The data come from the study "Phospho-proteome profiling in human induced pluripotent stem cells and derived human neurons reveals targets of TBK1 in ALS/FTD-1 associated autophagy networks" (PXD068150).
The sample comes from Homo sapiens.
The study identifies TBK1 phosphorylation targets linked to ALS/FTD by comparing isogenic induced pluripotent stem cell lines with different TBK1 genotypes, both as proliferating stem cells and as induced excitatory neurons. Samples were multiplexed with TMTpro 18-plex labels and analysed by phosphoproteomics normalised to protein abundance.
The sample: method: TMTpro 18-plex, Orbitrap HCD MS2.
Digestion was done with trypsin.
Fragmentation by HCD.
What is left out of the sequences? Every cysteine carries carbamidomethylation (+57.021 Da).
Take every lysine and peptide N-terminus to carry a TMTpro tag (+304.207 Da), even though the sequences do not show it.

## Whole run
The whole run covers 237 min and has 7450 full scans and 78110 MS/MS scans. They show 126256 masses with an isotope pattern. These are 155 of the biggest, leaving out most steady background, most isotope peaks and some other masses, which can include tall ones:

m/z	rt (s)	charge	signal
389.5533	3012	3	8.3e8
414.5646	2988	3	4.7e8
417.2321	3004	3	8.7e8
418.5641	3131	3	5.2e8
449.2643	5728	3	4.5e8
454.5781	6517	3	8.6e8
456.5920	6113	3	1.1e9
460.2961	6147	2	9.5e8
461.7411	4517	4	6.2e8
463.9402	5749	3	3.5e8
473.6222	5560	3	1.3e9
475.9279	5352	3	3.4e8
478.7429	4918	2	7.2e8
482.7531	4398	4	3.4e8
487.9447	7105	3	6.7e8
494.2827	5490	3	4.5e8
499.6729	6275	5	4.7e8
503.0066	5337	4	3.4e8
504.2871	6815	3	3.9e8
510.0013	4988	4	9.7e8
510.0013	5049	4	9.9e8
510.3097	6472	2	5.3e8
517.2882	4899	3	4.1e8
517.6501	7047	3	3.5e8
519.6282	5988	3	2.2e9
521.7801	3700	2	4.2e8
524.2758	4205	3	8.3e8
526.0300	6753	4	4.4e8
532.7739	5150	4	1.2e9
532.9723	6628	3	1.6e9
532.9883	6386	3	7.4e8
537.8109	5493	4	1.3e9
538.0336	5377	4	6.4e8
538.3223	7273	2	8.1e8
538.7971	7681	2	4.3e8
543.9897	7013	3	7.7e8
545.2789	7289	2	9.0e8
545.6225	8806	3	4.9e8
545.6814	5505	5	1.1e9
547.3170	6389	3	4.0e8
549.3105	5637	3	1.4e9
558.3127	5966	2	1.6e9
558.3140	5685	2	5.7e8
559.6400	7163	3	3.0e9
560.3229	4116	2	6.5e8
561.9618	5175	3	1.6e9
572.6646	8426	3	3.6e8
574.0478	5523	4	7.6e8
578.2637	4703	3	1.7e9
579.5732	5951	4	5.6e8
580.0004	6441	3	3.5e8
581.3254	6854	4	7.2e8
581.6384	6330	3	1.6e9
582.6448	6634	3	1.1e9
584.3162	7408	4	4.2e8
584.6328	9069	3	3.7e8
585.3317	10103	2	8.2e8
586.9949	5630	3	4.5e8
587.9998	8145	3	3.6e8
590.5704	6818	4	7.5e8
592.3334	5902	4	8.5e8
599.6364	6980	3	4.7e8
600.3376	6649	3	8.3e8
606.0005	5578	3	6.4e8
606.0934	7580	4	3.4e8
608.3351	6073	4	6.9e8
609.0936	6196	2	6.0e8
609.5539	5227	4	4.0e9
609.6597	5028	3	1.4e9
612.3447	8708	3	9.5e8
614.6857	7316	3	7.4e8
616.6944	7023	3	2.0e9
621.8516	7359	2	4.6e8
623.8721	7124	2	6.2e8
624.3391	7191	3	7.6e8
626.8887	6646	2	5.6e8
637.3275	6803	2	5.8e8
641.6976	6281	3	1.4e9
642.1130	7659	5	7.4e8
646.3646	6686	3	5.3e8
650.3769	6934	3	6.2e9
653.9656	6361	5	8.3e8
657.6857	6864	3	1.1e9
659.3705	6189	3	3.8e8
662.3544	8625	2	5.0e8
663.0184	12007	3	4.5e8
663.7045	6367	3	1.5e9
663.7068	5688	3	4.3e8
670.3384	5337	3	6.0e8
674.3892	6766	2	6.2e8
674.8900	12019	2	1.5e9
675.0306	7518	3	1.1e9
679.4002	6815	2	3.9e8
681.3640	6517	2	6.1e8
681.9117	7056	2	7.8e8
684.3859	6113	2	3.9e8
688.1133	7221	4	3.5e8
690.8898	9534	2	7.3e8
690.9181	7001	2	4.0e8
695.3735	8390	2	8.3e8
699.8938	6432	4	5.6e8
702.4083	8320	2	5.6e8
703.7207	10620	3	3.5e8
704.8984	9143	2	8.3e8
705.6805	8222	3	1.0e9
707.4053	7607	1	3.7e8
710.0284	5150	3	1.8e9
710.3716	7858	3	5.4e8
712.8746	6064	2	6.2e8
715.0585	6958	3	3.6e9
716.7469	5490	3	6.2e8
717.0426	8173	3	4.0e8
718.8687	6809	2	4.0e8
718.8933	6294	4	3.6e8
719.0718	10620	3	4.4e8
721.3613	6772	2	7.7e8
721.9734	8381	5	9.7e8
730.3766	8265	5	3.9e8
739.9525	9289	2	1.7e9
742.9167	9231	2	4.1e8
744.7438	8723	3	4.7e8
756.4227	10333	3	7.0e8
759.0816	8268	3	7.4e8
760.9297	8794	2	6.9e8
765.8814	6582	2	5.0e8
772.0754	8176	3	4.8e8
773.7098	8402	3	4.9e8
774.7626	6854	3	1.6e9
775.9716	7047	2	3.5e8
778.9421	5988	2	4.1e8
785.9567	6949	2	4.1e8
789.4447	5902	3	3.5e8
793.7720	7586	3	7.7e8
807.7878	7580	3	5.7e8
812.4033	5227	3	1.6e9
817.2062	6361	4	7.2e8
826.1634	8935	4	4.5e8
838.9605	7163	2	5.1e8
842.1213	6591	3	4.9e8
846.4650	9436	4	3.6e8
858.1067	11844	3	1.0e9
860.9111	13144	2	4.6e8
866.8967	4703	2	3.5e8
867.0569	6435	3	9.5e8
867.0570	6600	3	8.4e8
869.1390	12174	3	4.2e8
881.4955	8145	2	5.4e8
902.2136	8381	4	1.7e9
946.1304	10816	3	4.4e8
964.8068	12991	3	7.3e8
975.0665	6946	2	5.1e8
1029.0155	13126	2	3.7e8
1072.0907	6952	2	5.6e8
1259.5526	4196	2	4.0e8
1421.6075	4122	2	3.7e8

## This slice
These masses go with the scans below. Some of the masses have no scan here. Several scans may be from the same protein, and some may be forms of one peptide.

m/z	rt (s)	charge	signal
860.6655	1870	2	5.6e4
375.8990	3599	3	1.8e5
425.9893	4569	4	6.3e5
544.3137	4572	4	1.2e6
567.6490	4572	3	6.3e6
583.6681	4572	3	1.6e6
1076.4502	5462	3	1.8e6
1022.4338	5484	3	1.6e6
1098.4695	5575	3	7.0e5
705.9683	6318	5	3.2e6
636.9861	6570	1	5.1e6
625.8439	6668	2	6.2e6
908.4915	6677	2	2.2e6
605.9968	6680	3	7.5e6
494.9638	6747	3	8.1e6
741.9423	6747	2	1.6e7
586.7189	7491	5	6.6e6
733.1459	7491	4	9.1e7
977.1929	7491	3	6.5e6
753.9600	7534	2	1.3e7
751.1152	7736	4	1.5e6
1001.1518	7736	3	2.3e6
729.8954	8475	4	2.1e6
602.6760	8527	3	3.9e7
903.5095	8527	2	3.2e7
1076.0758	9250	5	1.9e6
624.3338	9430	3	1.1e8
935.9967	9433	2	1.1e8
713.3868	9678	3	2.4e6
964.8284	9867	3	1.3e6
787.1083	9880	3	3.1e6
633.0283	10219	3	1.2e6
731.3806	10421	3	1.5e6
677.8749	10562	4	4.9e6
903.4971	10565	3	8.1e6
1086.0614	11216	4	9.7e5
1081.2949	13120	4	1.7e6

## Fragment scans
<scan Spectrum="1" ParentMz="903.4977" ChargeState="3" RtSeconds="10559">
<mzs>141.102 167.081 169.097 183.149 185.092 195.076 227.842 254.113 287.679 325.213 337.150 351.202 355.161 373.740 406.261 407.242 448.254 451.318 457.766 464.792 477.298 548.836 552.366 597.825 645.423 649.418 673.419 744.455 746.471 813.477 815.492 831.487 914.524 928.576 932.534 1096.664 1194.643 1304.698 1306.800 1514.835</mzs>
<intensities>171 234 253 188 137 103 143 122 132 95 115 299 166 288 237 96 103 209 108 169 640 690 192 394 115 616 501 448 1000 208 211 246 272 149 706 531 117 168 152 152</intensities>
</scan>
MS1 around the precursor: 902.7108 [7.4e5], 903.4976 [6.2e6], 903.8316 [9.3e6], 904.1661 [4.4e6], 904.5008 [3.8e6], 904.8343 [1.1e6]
Peaks accounted for: 451.318 [y1+]; 552.366 [y2+]; 649.418 [y3+]; 325.213 [y3++]; 746.471 [y4+]; 373.740 [y4++]; 1194.643 [y8+]; 597.825 [y8++]; 406.261 [b1+]; 477.298 [b2+]; 673.419 [b4+]; 744.455 [b5+]; 831.487 [b6+]; 932.534 [b7+]; 1304.698 [b11+]; 1514.835 [b13+]; 815.492 [y5-H3PO4+]; 928.576 [y6-H3PO4+]; 464.792 [y6-H3PO4++]; 1096.664 [y8-H3PO4+]; 548.836 [y8-H3PO4++]; 1306.800 [y10-H3PO4+]; 813.477 [b6-H2O+]; 914.524 [b7-H2O+]; 645.423 [a4+]; 141.102 [int AP-CO]; 167.081 [int PS-H2O]; 169.097 [int AP]; 185.092 [int PS]
Putative peptide: TAPVASTPSSTPIPALS(+79.97)PPTK
Est. probability: 99%

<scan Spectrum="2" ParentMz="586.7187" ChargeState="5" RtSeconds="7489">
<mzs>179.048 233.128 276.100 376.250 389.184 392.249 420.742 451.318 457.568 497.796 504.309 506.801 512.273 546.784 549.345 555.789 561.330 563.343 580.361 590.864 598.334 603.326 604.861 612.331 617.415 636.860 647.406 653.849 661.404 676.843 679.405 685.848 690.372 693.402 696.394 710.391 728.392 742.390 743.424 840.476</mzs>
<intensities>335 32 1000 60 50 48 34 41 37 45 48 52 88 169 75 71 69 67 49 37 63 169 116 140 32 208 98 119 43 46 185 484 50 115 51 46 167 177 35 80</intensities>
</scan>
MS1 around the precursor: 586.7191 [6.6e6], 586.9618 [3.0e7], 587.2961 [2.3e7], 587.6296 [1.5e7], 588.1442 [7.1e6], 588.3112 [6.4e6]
Peaks accounted for: 451.318 [y1+]; 580.361 [y2+]; 743.424 [y3+]; 840.476 [y4+]; 420.742 [y4++]; 376.250 [b1+]; 504.309 [b2+]; 561.330 [b3+]; 690.372 [b4+]
Putative peptide: AQGEPVAGHES(+79.97)PKIPYEK
Est. probability: 90%

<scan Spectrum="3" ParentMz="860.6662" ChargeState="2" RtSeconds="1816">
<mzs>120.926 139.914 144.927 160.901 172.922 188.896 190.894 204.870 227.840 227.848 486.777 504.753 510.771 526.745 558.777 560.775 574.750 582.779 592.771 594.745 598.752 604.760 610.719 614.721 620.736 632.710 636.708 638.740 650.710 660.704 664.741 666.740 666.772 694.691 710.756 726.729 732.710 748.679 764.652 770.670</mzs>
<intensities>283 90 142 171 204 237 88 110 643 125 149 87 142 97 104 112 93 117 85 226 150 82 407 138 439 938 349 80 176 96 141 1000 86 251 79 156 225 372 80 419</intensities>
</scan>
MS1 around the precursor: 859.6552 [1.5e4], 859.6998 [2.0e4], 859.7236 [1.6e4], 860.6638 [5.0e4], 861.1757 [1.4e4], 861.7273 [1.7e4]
Peaks accounted for: none made
Putative peptide: no peptide assigned

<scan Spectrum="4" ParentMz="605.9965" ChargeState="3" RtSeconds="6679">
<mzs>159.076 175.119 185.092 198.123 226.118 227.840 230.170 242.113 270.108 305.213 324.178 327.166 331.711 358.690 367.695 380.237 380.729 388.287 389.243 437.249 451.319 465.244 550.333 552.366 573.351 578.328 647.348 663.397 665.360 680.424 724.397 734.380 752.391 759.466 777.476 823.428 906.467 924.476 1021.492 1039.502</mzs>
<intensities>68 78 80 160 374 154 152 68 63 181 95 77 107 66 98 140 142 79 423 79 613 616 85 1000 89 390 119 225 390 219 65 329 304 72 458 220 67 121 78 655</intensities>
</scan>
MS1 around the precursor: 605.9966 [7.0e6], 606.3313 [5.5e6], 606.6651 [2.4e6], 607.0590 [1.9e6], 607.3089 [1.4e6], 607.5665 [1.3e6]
Peaks accounted for: 451.319 [y1+]; 552.366 [y2+]; 680.424 [y3+]; 777.476 [y4+]; 389.243 [y4++]; 465.244 [b1+]; 578.328 [b2+]; 665.360 [b3+]; 752.391 [b4+]; 823.428 [b5+]; 924.476 [b6+]; 1039.502 [b7+]; 663.397 [y3-NH3+]; 331.711 [y3-H2O++]; 759.466 [y4-H2O+]; 380.237 [y4-H2O++]; 380.729 [y4-NH3++]; 647.348 [b3-H2O+]; 734.380 [b4-H2O+]; 906.467 [b6-H2O+]; 1021.492 [b7-H2O+]; 437.249 [a1+]; 550.333 [a2+]; 724.397 [a4+]; 159.076 [int SA]; 198.123 [int PQ-CO]; 226.118 [int PQ]; 327.166 [int PQT]; 305.213 [tag ion]
Putative peptide: CLSSATDPQTK
Est. probability: 99%

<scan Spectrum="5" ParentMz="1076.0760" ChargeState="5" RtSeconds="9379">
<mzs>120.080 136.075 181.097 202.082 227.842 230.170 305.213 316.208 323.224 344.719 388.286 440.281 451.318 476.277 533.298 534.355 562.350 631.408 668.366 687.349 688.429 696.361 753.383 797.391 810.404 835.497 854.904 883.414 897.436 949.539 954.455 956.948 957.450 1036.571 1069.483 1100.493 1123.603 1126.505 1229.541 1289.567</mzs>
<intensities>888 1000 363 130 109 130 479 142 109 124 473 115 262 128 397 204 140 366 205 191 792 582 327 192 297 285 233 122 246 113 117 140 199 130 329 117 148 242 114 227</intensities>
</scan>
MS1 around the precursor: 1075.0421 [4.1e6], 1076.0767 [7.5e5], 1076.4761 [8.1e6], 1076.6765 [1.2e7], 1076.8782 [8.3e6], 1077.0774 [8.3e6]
Peaks accounted for: 753.383 [b4+]; 810.404 [b5+]; 120.080 [imm F]; 136.075 [imm Y]; 305.213 [tag ion]
Putative peptide: MSVMGRQTCLECSFEIPDFPNHFPTYVHCSLCRY(+79.97)STCCSR at M+2
Est. probability: 10%
Close rivals: MSVMGRQTCLECSFEIPDFPNHFPTY(+79.97)VHCSLCRYSTCCSR at M+2, probability 10%; MSVMGRQTCLECSFEIPDFPNHFPTYVHCSLCRYSTCCS(+79.97)R at M+2, probability 10%; MSVMGRQTCLECSFEIPDFPNHFPTYVHCSLCRYS(+79.97)TCCSR at M+2, probability 5%
The fragments leave the site open.

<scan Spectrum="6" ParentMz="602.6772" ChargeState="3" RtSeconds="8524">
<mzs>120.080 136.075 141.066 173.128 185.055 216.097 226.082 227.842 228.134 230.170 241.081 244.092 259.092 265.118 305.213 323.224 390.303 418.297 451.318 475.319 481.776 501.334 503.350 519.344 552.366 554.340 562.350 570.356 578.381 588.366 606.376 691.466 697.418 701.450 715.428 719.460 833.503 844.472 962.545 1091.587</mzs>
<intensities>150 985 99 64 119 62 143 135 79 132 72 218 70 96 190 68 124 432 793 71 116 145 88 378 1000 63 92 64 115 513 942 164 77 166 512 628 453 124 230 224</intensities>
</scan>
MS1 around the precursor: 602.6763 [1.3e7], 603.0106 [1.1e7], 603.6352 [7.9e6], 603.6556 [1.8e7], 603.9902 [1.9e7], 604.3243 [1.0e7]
Peaks accounted for: 451.318 [y1+]; 552.366 [y2+]; 715.428 [y3+]; 844.472 [y4+]; 418.297 [b1+]; 519.344 [b2+]; 606.376 [b3+]; 719.460 [b4+]; 833.503 [b5+]; 962.545 [b6+]; 1091.587 [b7+]; 697.418 [y3-H2O+]; 501.334 [b2-H2O+]; 588.366 [b3-H2O+]; 701.450 [b4-H2O+]; 390.303 [a1+]; 578.381 [a3+]; 691.466 [a4+]; 216.097 [int NE-CO]; 226.082 [int NE-H2O]; 228.134 [int LN]; 241.081 [int EE-H2O]; 244.092 [int NE]; 259.092 [int EE]; 265.118 [int YT]; 136.075 [imm Y]; 305.213 [tag ion]
Putative peptide: LTSLNEEYTK
Est. probability: 99%

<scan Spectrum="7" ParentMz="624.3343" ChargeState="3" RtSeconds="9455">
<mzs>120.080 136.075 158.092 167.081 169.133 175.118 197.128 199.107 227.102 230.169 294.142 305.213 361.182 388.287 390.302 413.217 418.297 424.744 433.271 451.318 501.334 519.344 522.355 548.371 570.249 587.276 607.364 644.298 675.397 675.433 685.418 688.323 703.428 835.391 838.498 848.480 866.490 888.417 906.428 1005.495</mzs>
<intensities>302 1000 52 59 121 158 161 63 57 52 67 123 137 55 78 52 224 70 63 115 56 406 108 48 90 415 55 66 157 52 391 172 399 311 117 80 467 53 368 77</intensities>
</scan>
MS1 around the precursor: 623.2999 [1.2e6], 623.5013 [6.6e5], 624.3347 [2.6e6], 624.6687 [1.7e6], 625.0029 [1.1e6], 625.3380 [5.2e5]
Peaks accounted for: 175.118 [y1+]; 361.182 [y3+]; 587.276 [y5+]; 294.142 [y5++]; 688.323 [y6+]; 835.391 [y7+]; 906.428 [y8+]; 1005.495 [y9+]; 418.297 [b1+]; 519.344 [b2+]; 703.428 [b4+]; 866.490 [b5+]; 158.092 [y1-NH3+]; 570.249 [y5-NH3+]; 888.417 [y8-H2O+]; 501.334 [b2-H2O+]; 685.418 [b4-H2O+]; 848.480 [b5-H2O+]; 390.302 [a1+]; 675.433 [a4+]; 838.498 [a5+]; 199.107 [int TP]; 227.102 [int PE]; 120.080 [imm F]; 136.075 [imm Y]; 305.213 [tag ion]
Putative peptide: ITPSYVAFTPEGER
Est. probability: 99%

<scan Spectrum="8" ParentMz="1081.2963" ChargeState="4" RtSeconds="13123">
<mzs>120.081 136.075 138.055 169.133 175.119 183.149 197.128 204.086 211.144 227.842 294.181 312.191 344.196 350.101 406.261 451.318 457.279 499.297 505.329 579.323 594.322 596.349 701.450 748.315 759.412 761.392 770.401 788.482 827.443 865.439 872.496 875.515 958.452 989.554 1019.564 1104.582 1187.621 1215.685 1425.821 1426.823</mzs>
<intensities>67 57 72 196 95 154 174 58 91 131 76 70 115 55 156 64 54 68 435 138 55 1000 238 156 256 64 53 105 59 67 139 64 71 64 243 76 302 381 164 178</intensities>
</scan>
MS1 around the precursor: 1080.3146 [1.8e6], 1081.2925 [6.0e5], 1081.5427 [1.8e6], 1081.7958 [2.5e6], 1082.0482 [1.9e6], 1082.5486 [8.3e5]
Peaks accounted for: 175.119 [y1+]; 499.297 [y4+]; 596.349 [y5+]; 759.412 [y6+]; 872.496 [y7+]; 1019.564 [y8+]; 1215.685 [y10+]; 1425.821 [y12+]; 406.261 [b1+]; 505.329 [b2+]; 701.450 [b4+]; 788.482 [b5+]; 875.515 [b6+]; 989.554 [b7+]; 1104.582 [b8+]; 579.323 [y5-NH3+]; 1187.621 [b9-H3PO4+]; 169.133 [int VP-CO]; 183.149 [int PL-CO]; 197.128 [int VP]; 211.144 [int PL]; 294.181 [int PPV]; 312.191 [int PLT]; 344.196 [int PVF]; 350.101 [int SM(+15.99)D]; 457.279 [int LPVF]; 594.322 [int PPSALQ]; 120.081 [imm F]; 136.075 [imm Y]; 1426.823 [y12+ isotope]
Putative peptide: TVPVSSNDT(+79.97)PPSALQEAAPLTSSM(+15.99)DPLPVFLYPPVQR
Est. probability: 85%

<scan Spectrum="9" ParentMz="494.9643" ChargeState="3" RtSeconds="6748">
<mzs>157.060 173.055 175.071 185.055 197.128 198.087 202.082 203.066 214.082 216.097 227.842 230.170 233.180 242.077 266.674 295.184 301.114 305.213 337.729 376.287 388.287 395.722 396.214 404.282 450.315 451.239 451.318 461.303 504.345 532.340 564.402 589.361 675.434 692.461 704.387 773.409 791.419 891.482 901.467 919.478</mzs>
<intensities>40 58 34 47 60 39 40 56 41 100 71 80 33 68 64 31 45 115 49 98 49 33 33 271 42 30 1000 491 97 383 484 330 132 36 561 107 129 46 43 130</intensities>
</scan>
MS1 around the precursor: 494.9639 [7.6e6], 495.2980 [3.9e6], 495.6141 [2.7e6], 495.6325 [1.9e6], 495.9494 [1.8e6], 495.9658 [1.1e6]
Peaks accounted for: 451.318 [y1+]; 564.402 [y2+]; 692.461 [y3+]; 404.282 [b1+]; 461.303 [b2+]; 532.340 [b3+]; 589.361 [b4+]; 704.387 [b5+]; 791.419 [b6+]; 919.478 [b7+]; 675.434 [y3-NH3+]; 773.409 [b6-H2O+]; 901.467 [b7-H2O+]; 376.287 [a1+]; 504.345 [a3+]; 891.482 [a7+]; 173.055 [int GD]; 175.071 [int DS-CO]; 185.055 [int DS-H2O]; 198.087 [int SQ-H2O]; 203.066 [int DS]; 216.097 [int SQ]; 301.114 [int GAGD]; 305.213 [tag ion]
Putative peptide: VGAGDSQLK
Est. probability: 99%

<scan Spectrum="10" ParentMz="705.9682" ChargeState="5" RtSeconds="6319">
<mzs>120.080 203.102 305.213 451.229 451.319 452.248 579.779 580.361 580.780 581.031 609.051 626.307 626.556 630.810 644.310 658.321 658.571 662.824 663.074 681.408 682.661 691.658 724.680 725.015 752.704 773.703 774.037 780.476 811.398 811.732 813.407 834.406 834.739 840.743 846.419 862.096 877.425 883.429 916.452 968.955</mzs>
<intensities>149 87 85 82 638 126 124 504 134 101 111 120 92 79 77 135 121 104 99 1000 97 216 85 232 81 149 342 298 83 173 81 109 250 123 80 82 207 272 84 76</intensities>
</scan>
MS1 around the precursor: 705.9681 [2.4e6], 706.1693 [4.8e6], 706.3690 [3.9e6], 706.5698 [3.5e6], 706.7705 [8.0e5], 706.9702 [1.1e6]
Peaks accounted for: 451.319 [y1+]; 580.361 [y2+]; 681.408 [y3+]; 780.476 [y4+]; 452.248 [b1+]; 451.229 [b5++]; 579.779 [b8++]; 691.658 [b15+++]; 724.680 [b16+++]; 773.703 [b17+++]; 811.398 [b18+++]; 120.080 [imm F]; 305.213 [tag ion]; 774.037 [b17+++ isotope]; 811.732 [b18+++ isotope]
Putative peptide: M(+15.99)PSHQGAEQQQQQHHVFISQVVTEK
Est. probability: 90%

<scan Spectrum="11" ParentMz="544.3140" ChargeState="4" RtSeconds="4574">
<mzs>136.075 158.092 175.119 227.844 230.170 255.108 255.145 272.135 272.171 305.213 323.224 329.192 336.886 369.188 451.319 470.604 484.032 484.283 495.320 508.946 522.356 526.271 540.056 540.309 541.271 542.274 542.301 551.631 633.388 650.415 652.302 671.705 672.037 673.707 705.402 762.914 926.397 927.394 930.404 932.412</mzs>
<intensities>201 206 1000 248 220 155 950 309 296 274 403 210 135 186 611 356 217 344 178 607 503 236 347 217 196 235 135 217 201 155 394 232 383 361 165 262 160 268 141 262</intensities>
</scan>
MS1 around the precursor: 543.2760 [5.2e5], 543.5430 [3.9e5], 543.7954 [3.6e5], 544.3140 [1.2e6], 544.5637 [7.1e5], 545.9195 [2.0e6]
Peaks accounted for: 451.319 [y1+]; 522.356 [y2+]; 650.415 [y3+]; 336.886 [b3+++]; 705.402 [b7++]; 470.604 [b7+++]; 762.914 [b8++]; 508.946 [b8+++]; 551.631 [b9+++]; 633.388 [y3-NH3+]; 540.056 [p-NH3++++]; 305.213 [tag ion]; 540.309 [p-NH3++++ isotope]
Putative peptide: RKDSAQDDQAK
Est. probability: 98%

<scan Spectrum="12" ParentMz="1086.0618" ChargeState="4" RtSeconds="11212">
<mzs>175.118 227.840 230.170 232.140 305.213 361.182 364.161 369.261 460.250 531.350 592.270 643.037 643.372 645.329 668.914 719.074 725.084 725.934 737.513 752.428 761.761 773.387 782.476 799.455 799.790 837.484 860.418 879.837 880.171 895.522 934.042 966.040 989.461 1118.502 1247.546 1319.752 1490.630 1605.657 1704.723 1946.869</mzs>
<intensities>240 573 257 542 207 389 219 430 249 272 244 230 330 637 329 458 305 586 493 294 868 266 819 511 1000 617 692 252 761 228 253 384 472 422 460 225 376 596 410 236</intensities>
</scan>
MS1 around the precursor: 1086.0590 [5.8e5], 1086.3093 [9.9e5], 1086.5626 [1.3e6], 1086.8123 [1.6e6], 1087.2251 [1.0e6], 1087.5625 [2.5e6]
Peaks accounted for: 175.118 [y1+]; 232.140 [y2+]; 361.182 [y3+]; 460.250 [y4+]; 645.329 [y6+]; 773.387 [y7+]; 860.418 [y8+]; 989.461 [y9+]; 1118.502 [y10+]; 1247.546 [y11+]; 1490.630 [y13+]; 1605.657 [y14+]; 1704.723 [y15+]; 737.513 [b1+]; 369.261 [b1++]; 531.350 [b4++]; 668.914 [b6++]; 725.934 [b7++]; 782.476 [b8++]; 895.522 [b10++]; 643.037 [b11+++]; 719.074 [b13+++]; 761.761 [b14+++]; 799.455 [b15+++]; 879.837 [b17+++]; 364.161 [int PEH]; 592.270 [int PEHLD]; 305.213 [tag ion]; 643.372 [b11+++ isotope]; 799.790 [b15+++ isotope]; 880.171 [b17+++ isotope]
Putative peptide: KPLNFQNLPEHLDQLLQVDNEEEESQGQVEGR
Est. probability: 99%

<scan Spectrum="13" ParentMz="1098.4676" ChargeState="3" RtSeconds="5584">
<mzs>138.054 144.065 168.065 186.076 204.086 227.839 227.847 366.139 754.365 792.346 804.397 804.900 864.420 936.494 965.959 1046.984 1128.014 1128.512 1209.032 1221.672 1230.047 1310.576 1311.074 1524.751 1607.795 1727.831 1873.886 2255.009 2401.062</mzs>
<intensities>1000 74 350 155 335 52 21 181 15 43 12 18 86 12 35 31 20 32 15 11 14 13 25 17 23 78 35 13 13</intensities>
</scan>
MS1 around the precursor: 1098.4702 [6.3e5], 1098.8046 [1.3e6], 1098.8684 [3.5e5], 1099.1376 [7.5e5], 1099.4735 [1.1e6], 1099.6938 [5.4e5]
Peaks accounted for: none made
Putative peptide: not identified

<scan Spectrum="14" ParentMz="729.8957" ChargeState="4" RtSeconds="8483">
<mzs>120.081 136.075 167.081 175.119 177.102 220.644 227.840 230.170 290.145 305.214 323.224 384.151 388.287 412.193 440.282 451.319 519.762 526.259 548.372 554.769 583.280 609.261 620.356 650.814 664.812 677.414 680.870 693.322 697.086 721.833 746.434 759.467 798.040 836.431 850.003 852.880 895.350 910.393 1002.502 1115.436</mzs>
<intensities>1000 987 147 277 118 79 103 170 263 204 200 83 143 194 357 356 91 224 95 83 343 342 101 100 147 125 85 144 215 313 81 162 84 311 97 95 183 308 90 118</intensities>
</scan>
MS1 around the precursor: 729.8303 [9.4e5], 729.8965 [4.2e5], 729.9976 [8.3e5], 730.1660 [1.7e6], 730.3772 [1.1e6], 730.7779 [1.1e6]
Peaks accounted for: 451.319 [y1+]; 677.414 [y3+]; 519.762 [y6++]; 620.356 [b3+]; 836.431 [b5+]; 746.434 [y4-H3PO4+]; 850.003 [y11-H3PO4++]; 1002.502 [b7-H2O+]; 305.214 [tag ion]
Putative peptide: SLDSEPSVPSAAKPPS(+79.97)PEK at M+1
Est. probability: 90%

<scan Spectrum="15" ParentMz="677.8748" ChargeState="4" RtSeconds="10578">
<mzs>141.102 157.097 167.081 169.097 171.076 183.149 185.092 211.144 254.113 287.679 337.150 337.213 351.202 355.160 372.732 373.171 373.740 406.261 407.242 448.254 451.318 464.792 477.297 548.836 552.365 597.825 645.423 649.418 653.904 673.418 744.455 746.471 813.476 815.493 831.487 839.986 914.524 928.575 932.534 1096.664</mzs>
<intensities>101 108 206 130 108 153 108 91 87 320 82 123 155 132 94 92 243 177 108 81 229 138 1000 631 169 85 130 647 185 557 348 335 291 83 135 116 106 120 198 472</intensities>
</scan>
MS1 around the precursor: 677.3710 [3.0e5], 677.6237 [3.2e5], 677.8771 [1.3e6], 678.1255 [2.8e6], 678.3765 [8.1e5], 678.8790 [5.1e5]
Same neutral mass as scan 1, in a different charge state and at about the same time. The peaks in common include that scan's b6+, b7+, y1+, y2+, y3+, y4+, y4++ and y8++.
Peaks accounted for: 451.318 [y1+]; 552.365 [y2+]; 649.418 [y3+]; 746.471 [y4+]; 373.740 [y4++]; 597.825 [y8++]; 406.261 [b1+]; 477.297 [b2+]; 673.418 [b4+]; 744.455 [b5+]; 831.487 [b6+]; 932.534 [b7+]; 815.493 [y5-H3PO4+]; 928.575 [y6-H3PO4+]; 464.792 [y6-H3PO4++]; 1096.664 [y8-H3PO4+]; 548.836 [y8-H3PO4++]; 653.904 [y10-H3PO4++]; 839.986 [y14-H3PO4++]; 813.476 [b6-H2O+]; 914.524 [b7-H2O+]; 645.423 [a4+]; 141.102 [int AP-CO]; 157.097 [int PS-CO]; 167.081 [int PS-H2O]; 169.097 [int AP]; 183.149 [int PI-CO]; 185.092 [int PS]; 211.144 [int PI]; 373.171 [int STPS]
Putative peptide: TAPVASTPSSTPIPALS(+79.97)PPTK
Est. probability: 99%

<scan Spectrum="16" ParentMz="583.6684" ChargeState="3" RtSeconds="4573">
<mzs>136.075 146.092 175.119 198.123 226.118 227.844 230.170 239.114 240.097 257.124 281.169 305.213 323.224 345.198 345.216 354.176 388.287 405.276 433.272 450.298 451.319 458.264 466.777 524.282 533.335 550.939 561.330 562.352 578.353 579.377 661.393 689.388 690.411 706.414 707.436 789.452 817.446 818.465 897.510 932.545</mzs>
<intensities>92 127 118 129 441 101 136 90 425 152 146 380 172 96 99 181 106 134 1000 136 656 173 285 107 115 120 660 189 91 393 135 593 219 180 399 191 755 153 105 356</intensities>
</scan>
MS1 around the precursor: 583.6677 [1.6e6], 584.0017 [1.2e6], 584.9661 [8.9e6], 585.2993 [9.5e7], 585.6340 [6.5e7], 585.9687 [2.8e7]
Peaks accounted for: 451.319 [y1+]; 579.377 [y2+]; 707.436 [y3+]; 932.545 [y5+]; 466.777 [y5++]; 433.272 [b1+]; 561.330 [b2+]; 689.388 [b3+]; 817.446 [b4+]; 562.352 [y2-NH3+]; 690.411 [y3-NH3+]; 818.465 [y4-NH3+]; 458.264 [y5-NH3++]; 405.276 [a1+]; 533.335 [a2+]; 661.393 [a3+]; 789.452 [a4+]; 198.123 [int QP-CO]; 226.118 [int QP]; 257.124 [int QQ]; 354.176 [int QQP]; 305.213 [tag ion]
Putative peptide: QQQQPQQQK
Est. probability: 99%

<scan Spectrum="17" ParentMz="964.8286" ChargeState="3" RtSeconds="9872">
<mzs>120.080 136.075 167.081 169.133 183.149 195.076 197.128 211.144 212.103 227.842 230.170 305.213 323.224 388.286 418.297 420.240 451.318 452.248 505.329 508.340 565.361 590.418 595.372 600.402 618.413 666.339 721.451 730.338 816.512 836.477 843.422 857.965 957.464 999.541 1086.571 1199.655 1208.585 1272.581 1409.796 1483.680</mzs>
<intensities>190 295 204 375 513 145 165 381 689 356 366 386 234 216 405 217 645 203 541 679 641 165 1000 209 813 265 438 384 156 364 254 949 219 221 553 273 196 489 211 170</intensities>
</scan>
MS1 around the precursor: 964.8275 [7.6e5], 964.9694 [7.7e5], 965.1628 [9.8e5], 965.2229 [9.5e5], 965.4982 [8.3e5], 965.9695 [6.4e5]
Peaks accounted for: 451.318 [y1+]; 565.361 [y2+]; 721.451 [y4+]; 836.477 [y5+]; 999.541 [y6+]; 1086.571 [y7+]; 1199.655 [y8+]; 1409.796 [y10+]; 452.248 [b1+]; 730.338 [b3+]; 843.422 [b4+]; 957.464 [b5+]; 1272.581 [b8+]; 1483.680 [b10+]; 666.339 [b3-CH4SO+]; 1208.585 [b8-CH4SO+]; 136.075 [imm Y]; 305.213 [tag ion]
Putative peptide: M(+15.99)YDLNSNNPNPIISYDGVNK
Est. probability: 99%

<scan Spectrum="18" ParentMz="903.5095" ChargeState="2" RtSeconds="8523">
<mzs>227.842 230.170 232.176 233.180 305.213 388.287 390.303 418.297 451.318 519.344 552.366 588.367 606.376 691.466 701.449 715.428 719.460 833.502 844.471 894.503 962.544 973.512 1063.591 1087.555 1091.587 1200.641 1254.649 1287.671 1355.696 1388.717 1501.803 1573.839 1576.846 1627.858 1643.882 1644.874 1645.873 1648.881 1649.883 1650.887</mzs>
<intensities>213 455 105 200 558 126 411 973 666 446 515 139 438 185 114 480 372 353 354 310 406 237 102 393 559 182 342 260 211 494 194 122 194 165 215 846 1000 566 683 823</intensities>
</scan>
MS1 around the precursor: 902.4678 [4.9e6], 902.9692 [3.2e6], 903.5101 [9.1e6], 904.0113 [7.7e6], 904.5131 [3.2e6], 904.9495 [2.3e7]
The same neutral mass as scan 6, in a different charge state and at about the same time. Shared peaks include scan 6's b4+, b5+, b6+, b7+, y1+, y2+, y3+ and y4+.
Peaks accounted for: 451.318 [y1+]; 552.366 [y2+]; 715.428 [y3+]; 844.471 [y4+]; 973.512 [y5+]; 1087.555 [y6+]; 1200.641 [y7+]; 1287.671 [y8+]; 1388.717 [y9+]; 418.297 [b1+]; 519.344 [b2+]; 606.376 [b3+]; 719.460 [b4+]; 833.502 [b5+]; 962.544 [b6+]; 1091.587 [b7+]; 1254.649 [b8+]; 1355.696 [b9+]; 588.367 [b3-H2O+]; 701.449 [b4-H2O+]; 390.303 [a1+]; 691.466 [a4+]; 1063.591 [a7+]; 894.503 [p-H2O++]; 305.213 [tag ion]
Putative peptide: LTSLNEEYTK
Est. probability: 99%

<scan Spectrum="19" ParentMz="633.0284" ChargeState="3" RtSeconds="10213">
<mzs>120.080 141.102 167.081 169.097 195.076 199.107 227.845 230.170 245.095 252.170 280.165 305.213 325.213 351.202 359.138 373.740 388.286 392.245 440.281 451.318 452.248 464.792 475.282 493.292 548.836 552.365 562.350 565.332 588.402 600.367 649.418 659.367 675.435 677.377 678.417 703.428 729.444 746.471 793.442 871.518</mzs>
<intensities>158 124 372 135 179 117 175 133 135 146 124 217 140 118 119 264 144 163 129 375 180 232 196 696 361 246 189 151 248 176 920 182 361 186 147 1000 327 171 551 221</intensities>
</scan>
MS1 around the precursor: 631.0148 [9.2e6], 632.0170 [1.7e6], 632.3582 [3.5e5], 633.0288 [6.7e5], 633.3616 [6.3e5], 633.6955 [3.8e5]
Relative to scan 15, the neutral mass is about 811.41 Da lighter. Recurring here: that scan's y1+, y2+, y3+, y4+ and y4++.
Peaks accounted for: 451.318 [y1+]; 552.365 [y2+]; 649.418 [y3+]; 325.213 [y3++]; 746.471 [y4+]; 373.740 [y4++]; 392.245 [b1+]; 493.292 [b2+]; 703.428 [b4+]; 871.518 [b6+]; 729.444 [y4-NH3+]; 464.792 [y6-H3PO4++]; 548.836 [y8-H3PO4++]; 475.282 [b2-H2O+]; 562.350 [a3+]; 675.435 [a4+]; 600.367 [p-H3PO4+++]; 141.102 [int PA-CO]; 169.097 [int PA]; 199.107 [int TP]; 305.213 [tag ion]
Putative peptide: STPIPALS(+79.97)PPTK
Est. probability: 99%

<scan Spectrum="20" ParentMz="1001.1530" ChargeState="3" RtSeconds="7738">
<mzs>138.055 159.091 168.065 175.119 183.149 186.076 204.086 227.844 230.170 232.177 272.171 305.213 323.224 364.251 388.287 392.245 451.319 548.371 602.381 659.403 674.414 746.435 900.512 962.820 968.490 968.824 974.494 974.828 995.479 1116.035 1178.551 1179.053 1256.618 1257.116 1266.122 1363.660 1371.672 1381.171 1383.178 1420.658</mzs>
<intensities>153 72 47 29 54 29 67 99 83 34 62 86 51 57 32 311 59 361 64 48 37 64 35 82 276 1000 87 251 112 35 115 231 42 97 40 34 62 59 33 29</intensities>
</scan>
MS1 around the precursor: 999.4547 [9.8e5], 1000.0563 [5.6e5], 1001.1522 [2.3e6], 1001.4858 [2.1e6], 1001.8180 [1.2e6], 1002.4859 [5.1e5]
Peaks accounted for: 451.319 [y1+]; 548.371 [y2+]; 392.245 [b1+]; 602.381 [b3+]; 659.403 [b4+]; 746.435 [b5+]; 674.414 [y4-H3PO4+]; 900.512 [y6-H3PO4+]; 1256.618 [y26-H3PO4++]; 1178.551 [b25-H3PO4++]; 364.251 [a1+]; 968.490 [p-H3PO4+++]; 995.479 [p-NH3+++]; 159.091 [imm W]; 305.213 [tag ion]; 1179.053 [b25-H3PO4++ isotope]; 1257.116 [y26-H3PO4++ isotope]
Putative peptide: SPLGSWNGSGSGGGGGGGGGRPEGS(+79.97)PK
Est. probability: 85%

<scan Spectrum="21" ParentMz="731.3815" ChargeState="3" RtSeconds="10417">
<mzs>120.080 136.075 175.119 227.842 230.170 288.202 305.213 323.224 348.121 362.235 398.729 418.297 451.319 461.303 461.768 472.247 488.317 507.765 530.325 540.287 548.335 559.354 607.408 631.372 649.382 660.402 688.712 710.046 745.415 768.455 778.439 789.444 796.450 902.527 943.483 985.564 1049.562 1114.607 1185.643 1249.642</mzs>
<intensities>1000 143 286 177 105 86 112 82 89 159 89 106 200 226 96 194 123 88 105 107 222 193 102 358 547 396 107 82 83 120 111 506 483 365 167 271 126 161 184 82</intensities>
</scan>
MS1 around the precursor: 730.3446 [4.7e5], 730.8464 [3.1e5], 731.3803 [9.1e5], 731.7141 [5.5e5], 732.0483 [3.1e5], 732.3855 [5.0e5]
Peaks accounted for: 175.119 [y1+]; 288.202 [y2+]; 488.317 [y4+]; 559.354 [y5+]; 660.402 [y6+]; 789.444 [y7+]; 902.527 [y8+]; 1049.562 [y9+]; 1249.642 [y11+]; 362.235 [b1+]; 461.303 [b2+]; 548.335 [b3+]; 649.382 [b4+]; 796.450 [b5+]; 943.483 [b6+]; 985.564 [y9-CH4SO+]; 1114.607 [y10-CH4SO+]; 1185.643 [y11-CH4SO+]; 530.325 [b3-H2O+]; 631.372 [b4-H2O+]; 778.439 [b5-H2O+]; 768.455 [a5+]; 710.046 [p-CH4SO+++]; 348.121 [int M(+15.99)AE]; 120.080 [imm F]; 305.213 [tag ion]
Putative peptide: GVSTFM(+15.99)AEM(+15.99)LETASILR
Est. probability: 99%

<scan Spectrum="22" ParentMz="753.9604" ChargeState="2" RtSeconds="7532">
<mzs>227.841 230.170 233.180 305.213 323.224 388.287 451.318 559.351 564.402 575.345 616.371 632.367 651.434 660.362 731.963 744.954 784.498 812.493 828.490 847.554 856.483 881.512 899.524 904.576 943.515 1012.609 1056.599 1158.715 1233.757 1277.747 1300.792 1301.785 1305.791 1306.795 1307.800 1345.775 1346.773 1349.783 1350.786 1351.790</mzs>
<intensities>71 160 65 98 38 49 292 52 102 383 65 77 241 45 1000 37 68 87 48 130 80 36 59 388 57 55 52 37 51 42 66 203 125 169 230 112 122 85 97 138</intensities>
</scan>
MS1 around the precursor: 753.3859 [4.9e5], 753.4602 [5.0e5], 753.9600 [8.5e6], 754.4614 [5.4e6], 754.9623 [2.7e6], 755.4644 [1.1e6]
Peaks accounted for: 451.318 [y1+]; 564.402 [y2+]; 651.434 [y3+]; 856.483 [b5+]; 943.515 [b6+]; 1056.599 [b7+]; 1012.609 [y6-H2O+]; 828.490 [a5+]; 744.954 [p-H2O++]; 305.213 [tag ion]
Putative peptide: TAHEISLK
Est. probability: 30%

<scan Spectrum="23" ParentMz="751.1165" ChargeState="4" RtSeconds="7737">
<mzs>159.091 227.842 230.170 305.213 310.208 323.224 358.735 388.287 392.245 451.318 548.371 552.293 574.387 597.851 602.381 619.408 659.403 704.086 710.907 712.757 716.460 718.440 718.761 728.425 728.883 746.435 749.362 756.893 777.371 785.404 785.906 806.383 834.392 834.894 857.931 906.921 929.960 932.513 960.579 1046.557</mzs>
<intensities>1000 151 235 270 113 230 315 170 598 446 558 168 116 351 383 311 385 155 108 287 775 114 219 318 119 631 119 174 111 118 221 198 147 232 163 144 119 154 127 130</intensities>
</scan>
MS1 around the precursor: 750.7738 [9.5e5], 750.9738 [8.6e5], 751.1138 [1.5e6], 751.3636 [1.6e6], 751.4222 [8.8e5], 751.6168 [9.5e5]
The same neutral mass as scan 20, in a different charge state and at about the same time. Shared peaks include that scan's b1+, b3+, b4+, b5+, y1+ and y2+.
Peaks accounted for: 451.318 [y1+]; 548.371 [y2+]; 777.371 [y14++]; 834.392 [y16++]; 392.245 [b1+]; 602.381 [b3+]; 659.403 [b4+]; 746.435 [b5+]; 932.513 [b6+]; 1046.557 [b7+]; 756.893 [y15-H3PO4++]; 785.404 [y16-H3PO4++]; 728.425 [b5-H2O+]; 574.387 [a3+]; 718.440 [a5+]; 159.091 [imm W]; 305.213 [tag ion]; 785.906 [y16-H3PO4++ isotope]; 834.894 [y16++ isotope]
Putative peptide: SPLGSWNGSGSGGGGGGGGGRPEGS(+79.97)PK
Est. probability: 90%

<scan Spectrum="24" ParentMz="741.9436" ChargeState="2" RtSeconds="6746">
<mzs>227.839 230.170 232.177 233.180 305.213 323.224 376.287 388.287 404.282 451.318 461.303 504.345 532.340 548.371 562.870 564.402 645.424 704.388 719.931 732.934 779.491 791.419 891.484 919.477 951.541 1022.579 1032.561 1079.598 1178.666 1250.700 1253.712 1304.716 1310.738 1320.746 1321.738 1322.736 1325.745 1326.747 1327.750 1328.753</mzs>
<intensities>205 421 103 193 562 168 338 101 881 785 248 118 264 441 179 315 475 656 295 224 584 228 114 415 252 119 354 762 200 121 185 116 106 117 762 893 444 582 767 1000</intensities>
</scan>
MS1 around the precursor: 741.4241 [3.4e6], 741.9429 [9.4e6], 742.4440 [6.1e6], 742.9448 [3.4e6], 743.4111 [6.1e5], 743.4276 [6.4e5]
Same neutral mass as scan 9, in a different charge state and at about the same time. Shared peaks include that scan's b1+, b2+, b3+, b5+, b6+, b7+, y1+ and y2+.
Peaks accounted for: 451.318 [y1+]; 564.402 [y2+]; 779.491 [y4+]; 951.541 [y6+]; 1022.579 [y7+]; 1079.598 [y8+]; 404.282 [b1+]; 461.303 [b2+]; 532.340 [b3+]; 704.388 [b5+]; 791.419 [b6+]; 919.477 [b7+]; 1032.561 [b8+]; 376.287 [a1+]; 504.345 [a3+]; 891.484 [a7+]; 732.934 [p-H2O++]; 305.213 [tag ion]
Putative peptide: VGAGDSQLK
Est. probability: 99%

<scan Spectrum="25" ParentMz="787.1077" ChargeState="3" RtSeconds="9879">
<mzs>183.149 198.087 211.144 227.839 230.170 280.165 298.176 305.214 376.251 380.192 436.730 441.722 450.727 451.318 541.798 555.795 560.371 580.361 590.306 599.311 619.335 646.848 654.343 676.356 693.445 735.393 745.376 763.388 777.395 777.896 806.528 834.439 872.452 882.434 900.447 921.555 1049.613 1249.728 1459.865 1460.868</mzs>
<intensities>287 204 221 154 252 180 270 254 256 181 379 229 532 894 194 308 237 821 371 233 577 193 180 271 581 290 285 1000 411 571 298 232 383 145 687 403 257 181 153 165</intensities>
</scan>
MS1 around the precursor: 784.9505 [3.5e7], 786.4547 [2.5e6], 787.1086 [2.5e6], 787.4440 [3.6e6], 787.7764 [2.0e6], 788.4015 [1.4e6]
Peaks accounted for: 451.318 [y1+]; 580.361 [y2+]; 693.445 [y3+]; 806.528 [y4+]; 921.555 [y5+]; 1049.613 [y6+]; 1249.728 [y8+]; 1459.865 [y10+]; 376.251 [b1+]; 619.335 [b3+]; 676.356 [b4+]; 763.388 [b5+]; 900.447 [b6+]; 450.727 [b6++]; 555.795 [b8++]; 599.311 [b9++]; 777.395 [b12++]; 745.376 [b5-H2O+]; 882.434 [b6-H2O+]; 441.722 [b6-H2O++]; 590.306 [b9-H2O++]; 646.848 [b10-H2O++]; 735.393 [a5+]; 872.452 [a6+]; 183.149 [int PL-CO]; 211.144 [int PL]; 280.165 [int PLS-H2O]; 298.176 [int PLS]; 654.343 [int PLSLQD]; 305.214 [tag ion]; 777.896 [b12++ isotope]; 1460.868 [y10+ isotope]
Putative peptide: AQDGSHPLSLQDLIEK
Est. probability: 99%

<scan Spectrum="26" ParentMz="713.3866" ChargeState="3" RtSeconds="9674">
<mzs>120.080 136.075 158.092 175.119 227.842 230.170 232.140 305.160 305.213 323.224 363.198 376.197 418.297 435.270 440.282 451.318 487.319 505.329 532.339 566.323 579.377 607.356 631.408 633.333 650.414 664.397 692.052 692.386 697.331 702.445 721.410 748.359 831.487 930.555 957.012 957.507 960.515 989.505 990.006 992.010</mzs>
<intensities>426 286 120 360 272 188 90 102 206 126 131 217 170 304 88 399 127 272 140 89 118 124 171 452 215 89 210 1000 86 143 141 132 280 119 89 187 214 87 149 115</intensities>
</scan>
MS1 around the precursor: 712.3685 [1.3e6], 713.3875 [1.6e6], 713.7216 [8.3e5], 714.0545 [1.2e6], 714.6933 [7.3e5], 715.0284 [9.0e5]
Peaks accounted for: 175.119 [y1+]; 435.270 [y3+]; 697.331 [y5+]; 607.356 [b5++]; 721.410 [b7++]; 158.092 [y1-NH3+]; 305.160 [y2-NH3+]; 633.333 [y5-CH4SO+]; 748.359 [y6-CH4SO+]; 692.052 [p-CH4SO+++]; 120.080 [imm F]; 305.213 [tag ion]
Putative peptide: AKFEELN(+0.98)M(+15.99)DLFR
Est. probability: 60%

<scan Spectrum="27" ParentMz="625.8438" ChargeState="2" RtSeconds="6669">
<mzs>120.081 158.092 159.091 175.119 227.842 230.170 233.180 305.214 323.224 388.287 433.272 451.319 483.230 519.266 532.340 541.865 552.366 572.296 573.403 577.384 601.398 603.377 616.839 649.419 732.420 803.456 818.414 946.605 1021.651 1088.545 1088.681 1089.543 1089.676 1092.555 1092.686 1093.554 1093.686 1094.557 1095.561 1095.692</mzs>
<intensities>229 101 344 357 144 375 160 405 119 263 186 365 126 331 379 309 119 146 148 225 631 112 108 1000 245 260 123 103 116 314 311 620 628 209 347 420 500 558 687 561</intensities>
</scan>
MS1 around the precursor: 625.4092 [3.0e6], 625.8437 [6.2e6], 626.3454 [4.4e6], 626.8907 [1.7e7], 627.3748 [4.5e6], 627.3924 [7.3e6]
Peaks accounted for: 175.119 [y1+]; 519.266 [y4+]; 818.414 [y7+]; 433.272 [b1+]; 532.340 [b2+]; 603.377 [b3+]; 732.420 [b4+]; 803.456 [b5+]; 158.092 [y1-NH3+]; 616.839 [p-H2O++]; 159.091 [imm W]; 305.214 [tag ion]
Putative peptide: QVAEAWSR
Est. probability: 99%

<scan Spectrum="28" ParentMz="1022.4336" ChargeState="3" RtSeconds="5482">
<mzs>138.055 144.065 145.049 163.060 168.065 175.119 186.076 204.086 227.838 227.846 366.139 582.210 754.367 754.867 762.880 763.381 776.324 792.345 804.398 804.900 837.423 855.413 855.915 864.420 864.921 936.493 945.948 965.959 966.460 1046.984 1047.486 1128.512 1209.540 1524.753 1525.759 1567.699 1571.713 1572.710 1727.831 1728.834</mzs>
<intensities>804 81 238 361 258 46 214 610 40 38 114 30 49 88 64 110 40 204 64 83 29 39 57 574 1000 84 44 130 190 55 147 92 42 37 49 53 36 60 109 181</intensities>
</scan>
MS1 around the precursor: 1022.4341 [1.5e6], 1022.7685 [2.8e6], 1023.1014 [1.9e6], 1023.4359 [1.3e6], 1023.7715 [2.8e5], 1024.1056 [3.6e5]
Peaks accounted for: 175.119 [y1+]; 582.210 [y4+]; 792.345 [y6+]; 138.055 [ox HexNAc fragment]; 144.065 [ox HexNAc fragment]; 168.065 [ox HexNAc-2H2O]; 186.076 [ox HexNAc-H2O]; 204.086 [ox HexNAc]; 366.139 [ox HexHexNAc]; 762.880 [Y0++]; 864.420 [Y1++]; 965.959 [Y2++]; 1046.984 [Y3++]; 1524.753 [Y0+]; 1727.831 [Y1+]; 763.381 [Y0++ isotope]; 864.921 [Y1++ isotope]; 966.460 [Y2++ isotope]; 1525.759 [Y0+ isotope]; 1728.834 [Y1+ isotope]
Putative peptide: N(+1540.53)QSVPLSCCR
Est. probability: 90%

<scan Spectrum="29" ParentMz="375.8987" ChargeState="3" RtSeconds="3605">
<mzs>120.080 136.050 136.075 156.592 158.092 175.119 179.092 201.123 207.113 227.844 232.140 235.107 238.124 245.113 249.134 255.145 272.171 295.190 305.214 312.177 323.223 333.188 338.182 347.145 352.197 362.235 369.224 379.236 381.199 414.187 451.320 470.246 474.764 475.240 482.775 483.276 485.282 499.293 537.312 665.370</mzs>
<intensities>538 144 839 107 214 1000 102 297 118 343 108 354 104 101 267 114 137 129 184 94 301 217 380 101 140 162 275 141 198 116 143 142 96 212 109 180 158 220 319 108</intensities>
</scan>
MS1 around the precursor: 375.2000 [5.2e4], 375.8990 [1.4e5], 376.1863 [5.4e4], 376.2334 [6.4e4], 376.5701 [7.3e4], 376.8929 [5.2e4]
Peaks accounted for: 175.119 [y1+]; 272.171 [y2+]; 369.224 [y3+]; 537.312 [y5+]; 665.370 [y6+]; 333.188 [y6++]; 295.190 [b2++]; 379.236 [b4++]; 158.092 [y1-NH3+]; 255.145 [y2-NH3+]; 352.197 [y3-NH3+]; 305.214 [tag ion]
Putative peptide: RQPAPPR
Est. probability: 99%

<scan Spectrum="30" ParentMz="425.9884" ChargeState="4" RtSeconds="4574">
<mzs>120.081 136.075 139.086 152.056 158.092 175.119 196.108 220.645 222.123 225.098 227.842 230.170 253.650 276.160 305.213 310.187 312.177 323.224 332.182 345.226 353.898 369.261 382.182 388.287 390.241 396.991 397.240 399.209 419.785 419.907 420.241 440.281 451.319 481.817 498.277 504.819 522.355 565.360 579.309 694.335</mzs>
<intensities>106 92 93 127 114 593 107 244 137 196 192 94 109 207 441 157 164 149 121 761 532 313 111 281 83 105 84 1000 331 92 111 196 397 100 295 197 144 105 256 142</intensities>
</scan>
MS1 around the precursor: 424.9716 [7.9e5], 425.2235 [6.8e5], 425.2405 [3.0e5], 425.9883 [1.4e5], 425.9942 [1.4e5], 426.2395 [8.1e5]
Peaks accounted for: 175.119 [y1+]; 312.177 [y2+]; 399.209 [y3+]; 498.277 [y4+]; 369.261 [b1++]; 419.785 [b2++]; 158.092 [y1-NH3+]; 382.182 [y3-NH3+]; 504.819 [b4-H3PO4++]; 305.213 [tag ion]
Putative peptide: KTTS(+79.97)PVSHR
Est. probability: 85%
Close rivals: KTT(+79.97)SPVSHR, probability 10%
The fragments leave the site open.

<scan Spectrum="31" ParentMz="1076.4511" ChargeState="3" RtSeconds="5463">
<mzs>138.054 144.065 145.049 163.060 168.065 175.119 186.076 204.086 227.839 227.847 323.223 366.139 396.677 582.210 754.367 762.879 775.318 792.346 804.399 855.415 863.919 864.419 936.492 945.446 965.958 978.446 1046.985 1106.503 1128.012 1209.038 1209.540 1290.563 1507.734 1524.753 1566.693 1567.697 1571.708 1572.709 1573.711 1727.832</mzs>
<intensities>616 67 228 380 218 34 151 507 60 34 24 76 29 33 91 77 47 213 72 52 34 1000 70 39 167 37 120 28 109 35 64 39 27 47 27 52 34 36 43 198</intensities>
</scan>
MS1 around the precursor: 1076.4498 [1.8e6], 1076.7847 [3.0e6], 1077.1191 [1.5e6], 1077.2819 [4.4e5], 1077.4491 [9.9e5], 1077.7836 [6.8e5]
Peaks accounted for: 175.119 [y1+]; 582.210 [y4+]; 792.346 [y6+]; 396.677 [y6++]; 978.446 [y8+]; 1106.503 [y9+]; 775.318 [y6-NH3+]; 138.054 [ox HexNAc fragment]; 144.065 [ox HexNAc fragment]; 168.065 [ox HexNAc-2H2O]; 186.076 [ox HexNAc-H2O]; 204.086 [ox HexNAc]; 366.139 [ox HexHexNAc]; 762.879 [Y0++]; 864.419 [Y1++]; 965.958 [Y2++]; 1046.985 [Y3++]; 1128.012 [Y4++]; 1209.038 [Y5++]; 1524.753 [Y0+]; 1727.832 [Y1+]; 1209.540 [Y5++ isotope]
Putative peptide: N(+1702.58)QSVPLSCCR
Est. probability: 90%

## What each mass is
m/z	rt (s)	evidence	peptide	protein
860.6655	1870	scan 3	unknown	-
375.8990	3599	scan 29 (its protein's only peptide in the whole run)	RQPAPPR	RPL21 (rests on one peptide)
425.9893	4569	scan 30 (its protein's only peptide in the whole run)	KTTS(+79.97)PVSHR (site uncertain)	KIAA1614 (rests on one peptide)
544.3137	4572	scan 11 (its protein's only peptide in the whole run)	RKDSAQDDQAK	FLII (rests on one peptide)
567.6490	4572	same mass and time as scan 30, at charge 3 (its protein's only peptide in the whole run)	KTTS(+79.97)PVSHR (site uncertain)	KIAA1614 (rests on one peptide)
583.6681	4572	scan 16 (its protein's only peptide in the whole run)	QQQQPQQQK	PDE5A (rests on one peptide)
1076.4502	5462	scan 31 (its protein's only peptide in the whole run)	N(+1702.58)QSVPLSCCR	TSPAN3 (rests on one peptide)
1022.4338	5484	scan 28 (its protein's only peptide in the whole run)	N(+1540.53)QSVPLSCCR	TSPAN3 (rests on one peptide)
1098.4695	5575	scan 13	unknown	-
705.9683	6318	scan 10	M(+15.99)PSHQGAEQQQQQHHVFISQVVTEK	SEC31A
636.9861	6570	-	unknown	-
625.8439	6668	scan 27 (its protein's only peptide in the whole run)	QVAEAWSR	OGFOD1 (rests on one peptide)
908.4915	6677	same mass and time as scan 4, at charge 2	CLSSATDPQTK	SEC31A
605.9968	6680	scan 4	CLSSATDPQTK	SEC31A
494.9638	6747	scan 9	VGAGDSQLK	MSH2
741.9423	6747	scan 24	VGAGDSQLK	MSH2
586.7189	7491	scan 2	AQGEPVAGHES(+79.97)PKIPYEK	SEC31A
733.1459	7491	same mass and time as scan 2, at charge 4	AQGEPVAGHES(+79.97)PKIPYEK	SEC31A
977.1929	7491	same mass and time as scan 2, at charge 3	AQGEPVAGHES(+79.97)PKIPYEK	SEC31A
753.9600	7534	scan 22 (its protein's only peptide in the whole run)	TAHEISLK (only a guess)	NCOR1, if the peptide is right (rests on one peptide)
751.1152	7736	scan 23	SPLGSWNGSGSGGGGGGGGGRPEGS(+79.97)PK	MAP3K11
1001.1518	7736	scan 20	SPLGSWNGSGSGGGGGGGGGRPEGS(+79.97)PK	MAP3K11
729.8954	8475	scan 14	SLDSEPSVPSAAKPPS(+79.97)PEK at M+1	POGZ
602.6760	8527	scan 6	LTSLNEEYTK	MSH2
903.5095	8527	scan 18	LTSLNEEYTK	MSH2
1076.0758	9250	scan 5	MSVMGRQTCLECSFEIPDFPNHFPTYVHCSLCRY(+79.97)STCCSR at M+2 (only a guess)	POGZ, if the peptide is right
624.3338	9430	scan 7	ITPSYVAFTPEGER	HSPA5
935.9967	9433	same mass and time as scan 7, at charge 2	ITPSYVAFTPEGER	HSPA5
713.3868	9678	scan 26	AKFEELN(+0.98)M(+15.99)DLFR (uncertain)	HSPA5, if the peptide is right
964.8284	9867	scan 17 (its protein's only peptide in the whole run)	M(+15.99)YDLNSNNPNPIISYDGVNK	MLST8 (rests on one peptide)
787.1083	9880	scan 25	AQDGSHPLSLQDLIEK	SEC31A
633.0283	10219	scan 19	STPIPALS(+79.97)PPTK	POGZ
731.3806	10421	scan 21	GVSTFM(+15.99)AEM(+15.99)LETASILR	MSH2
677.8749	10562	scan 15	TAPVASTPSSTPIPALS(+79.97)PPTK	POGZ
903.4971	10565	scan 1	TAPVASTPSSTPIPALS(+79.97)PPTK	POGZ
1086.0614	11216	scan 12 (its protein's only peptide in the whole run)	KPLNFQNLPEHLDQLLQVDNEEEESQGQVEGR	RNF123 (rests on one peptide)
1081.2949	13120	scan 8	TVPVSSNDT(+79.97)PPSALQEAAPLTSSM(+15.99)DPLPVFLYPPVQR	POGZ

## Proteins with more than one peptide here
- Scans 1, 8, 14, 15 and 19: 4 peptides of Pogo transposable element with ZNF domain (POGZ, Q7Z3K3). These scans cover residues 410-449 and 699-735 of its 1410 residues. Scan 5 may belong here too.
- Scans 2, 4, 10 and 25: 4 peptides of Protein transport protein Sec31A (SEC31A, O94979). These scans cover residues 412-436, 708-723, 789-806 and 1130-1140 of its 1220 residues.
- Scans 6, 9, 18, 21 and 24: 3 peptides of DNA mismatch repair protein Msh2 (MSH2, P43246). These scans cover residues 556-565 and 712-737 of its 934 residues.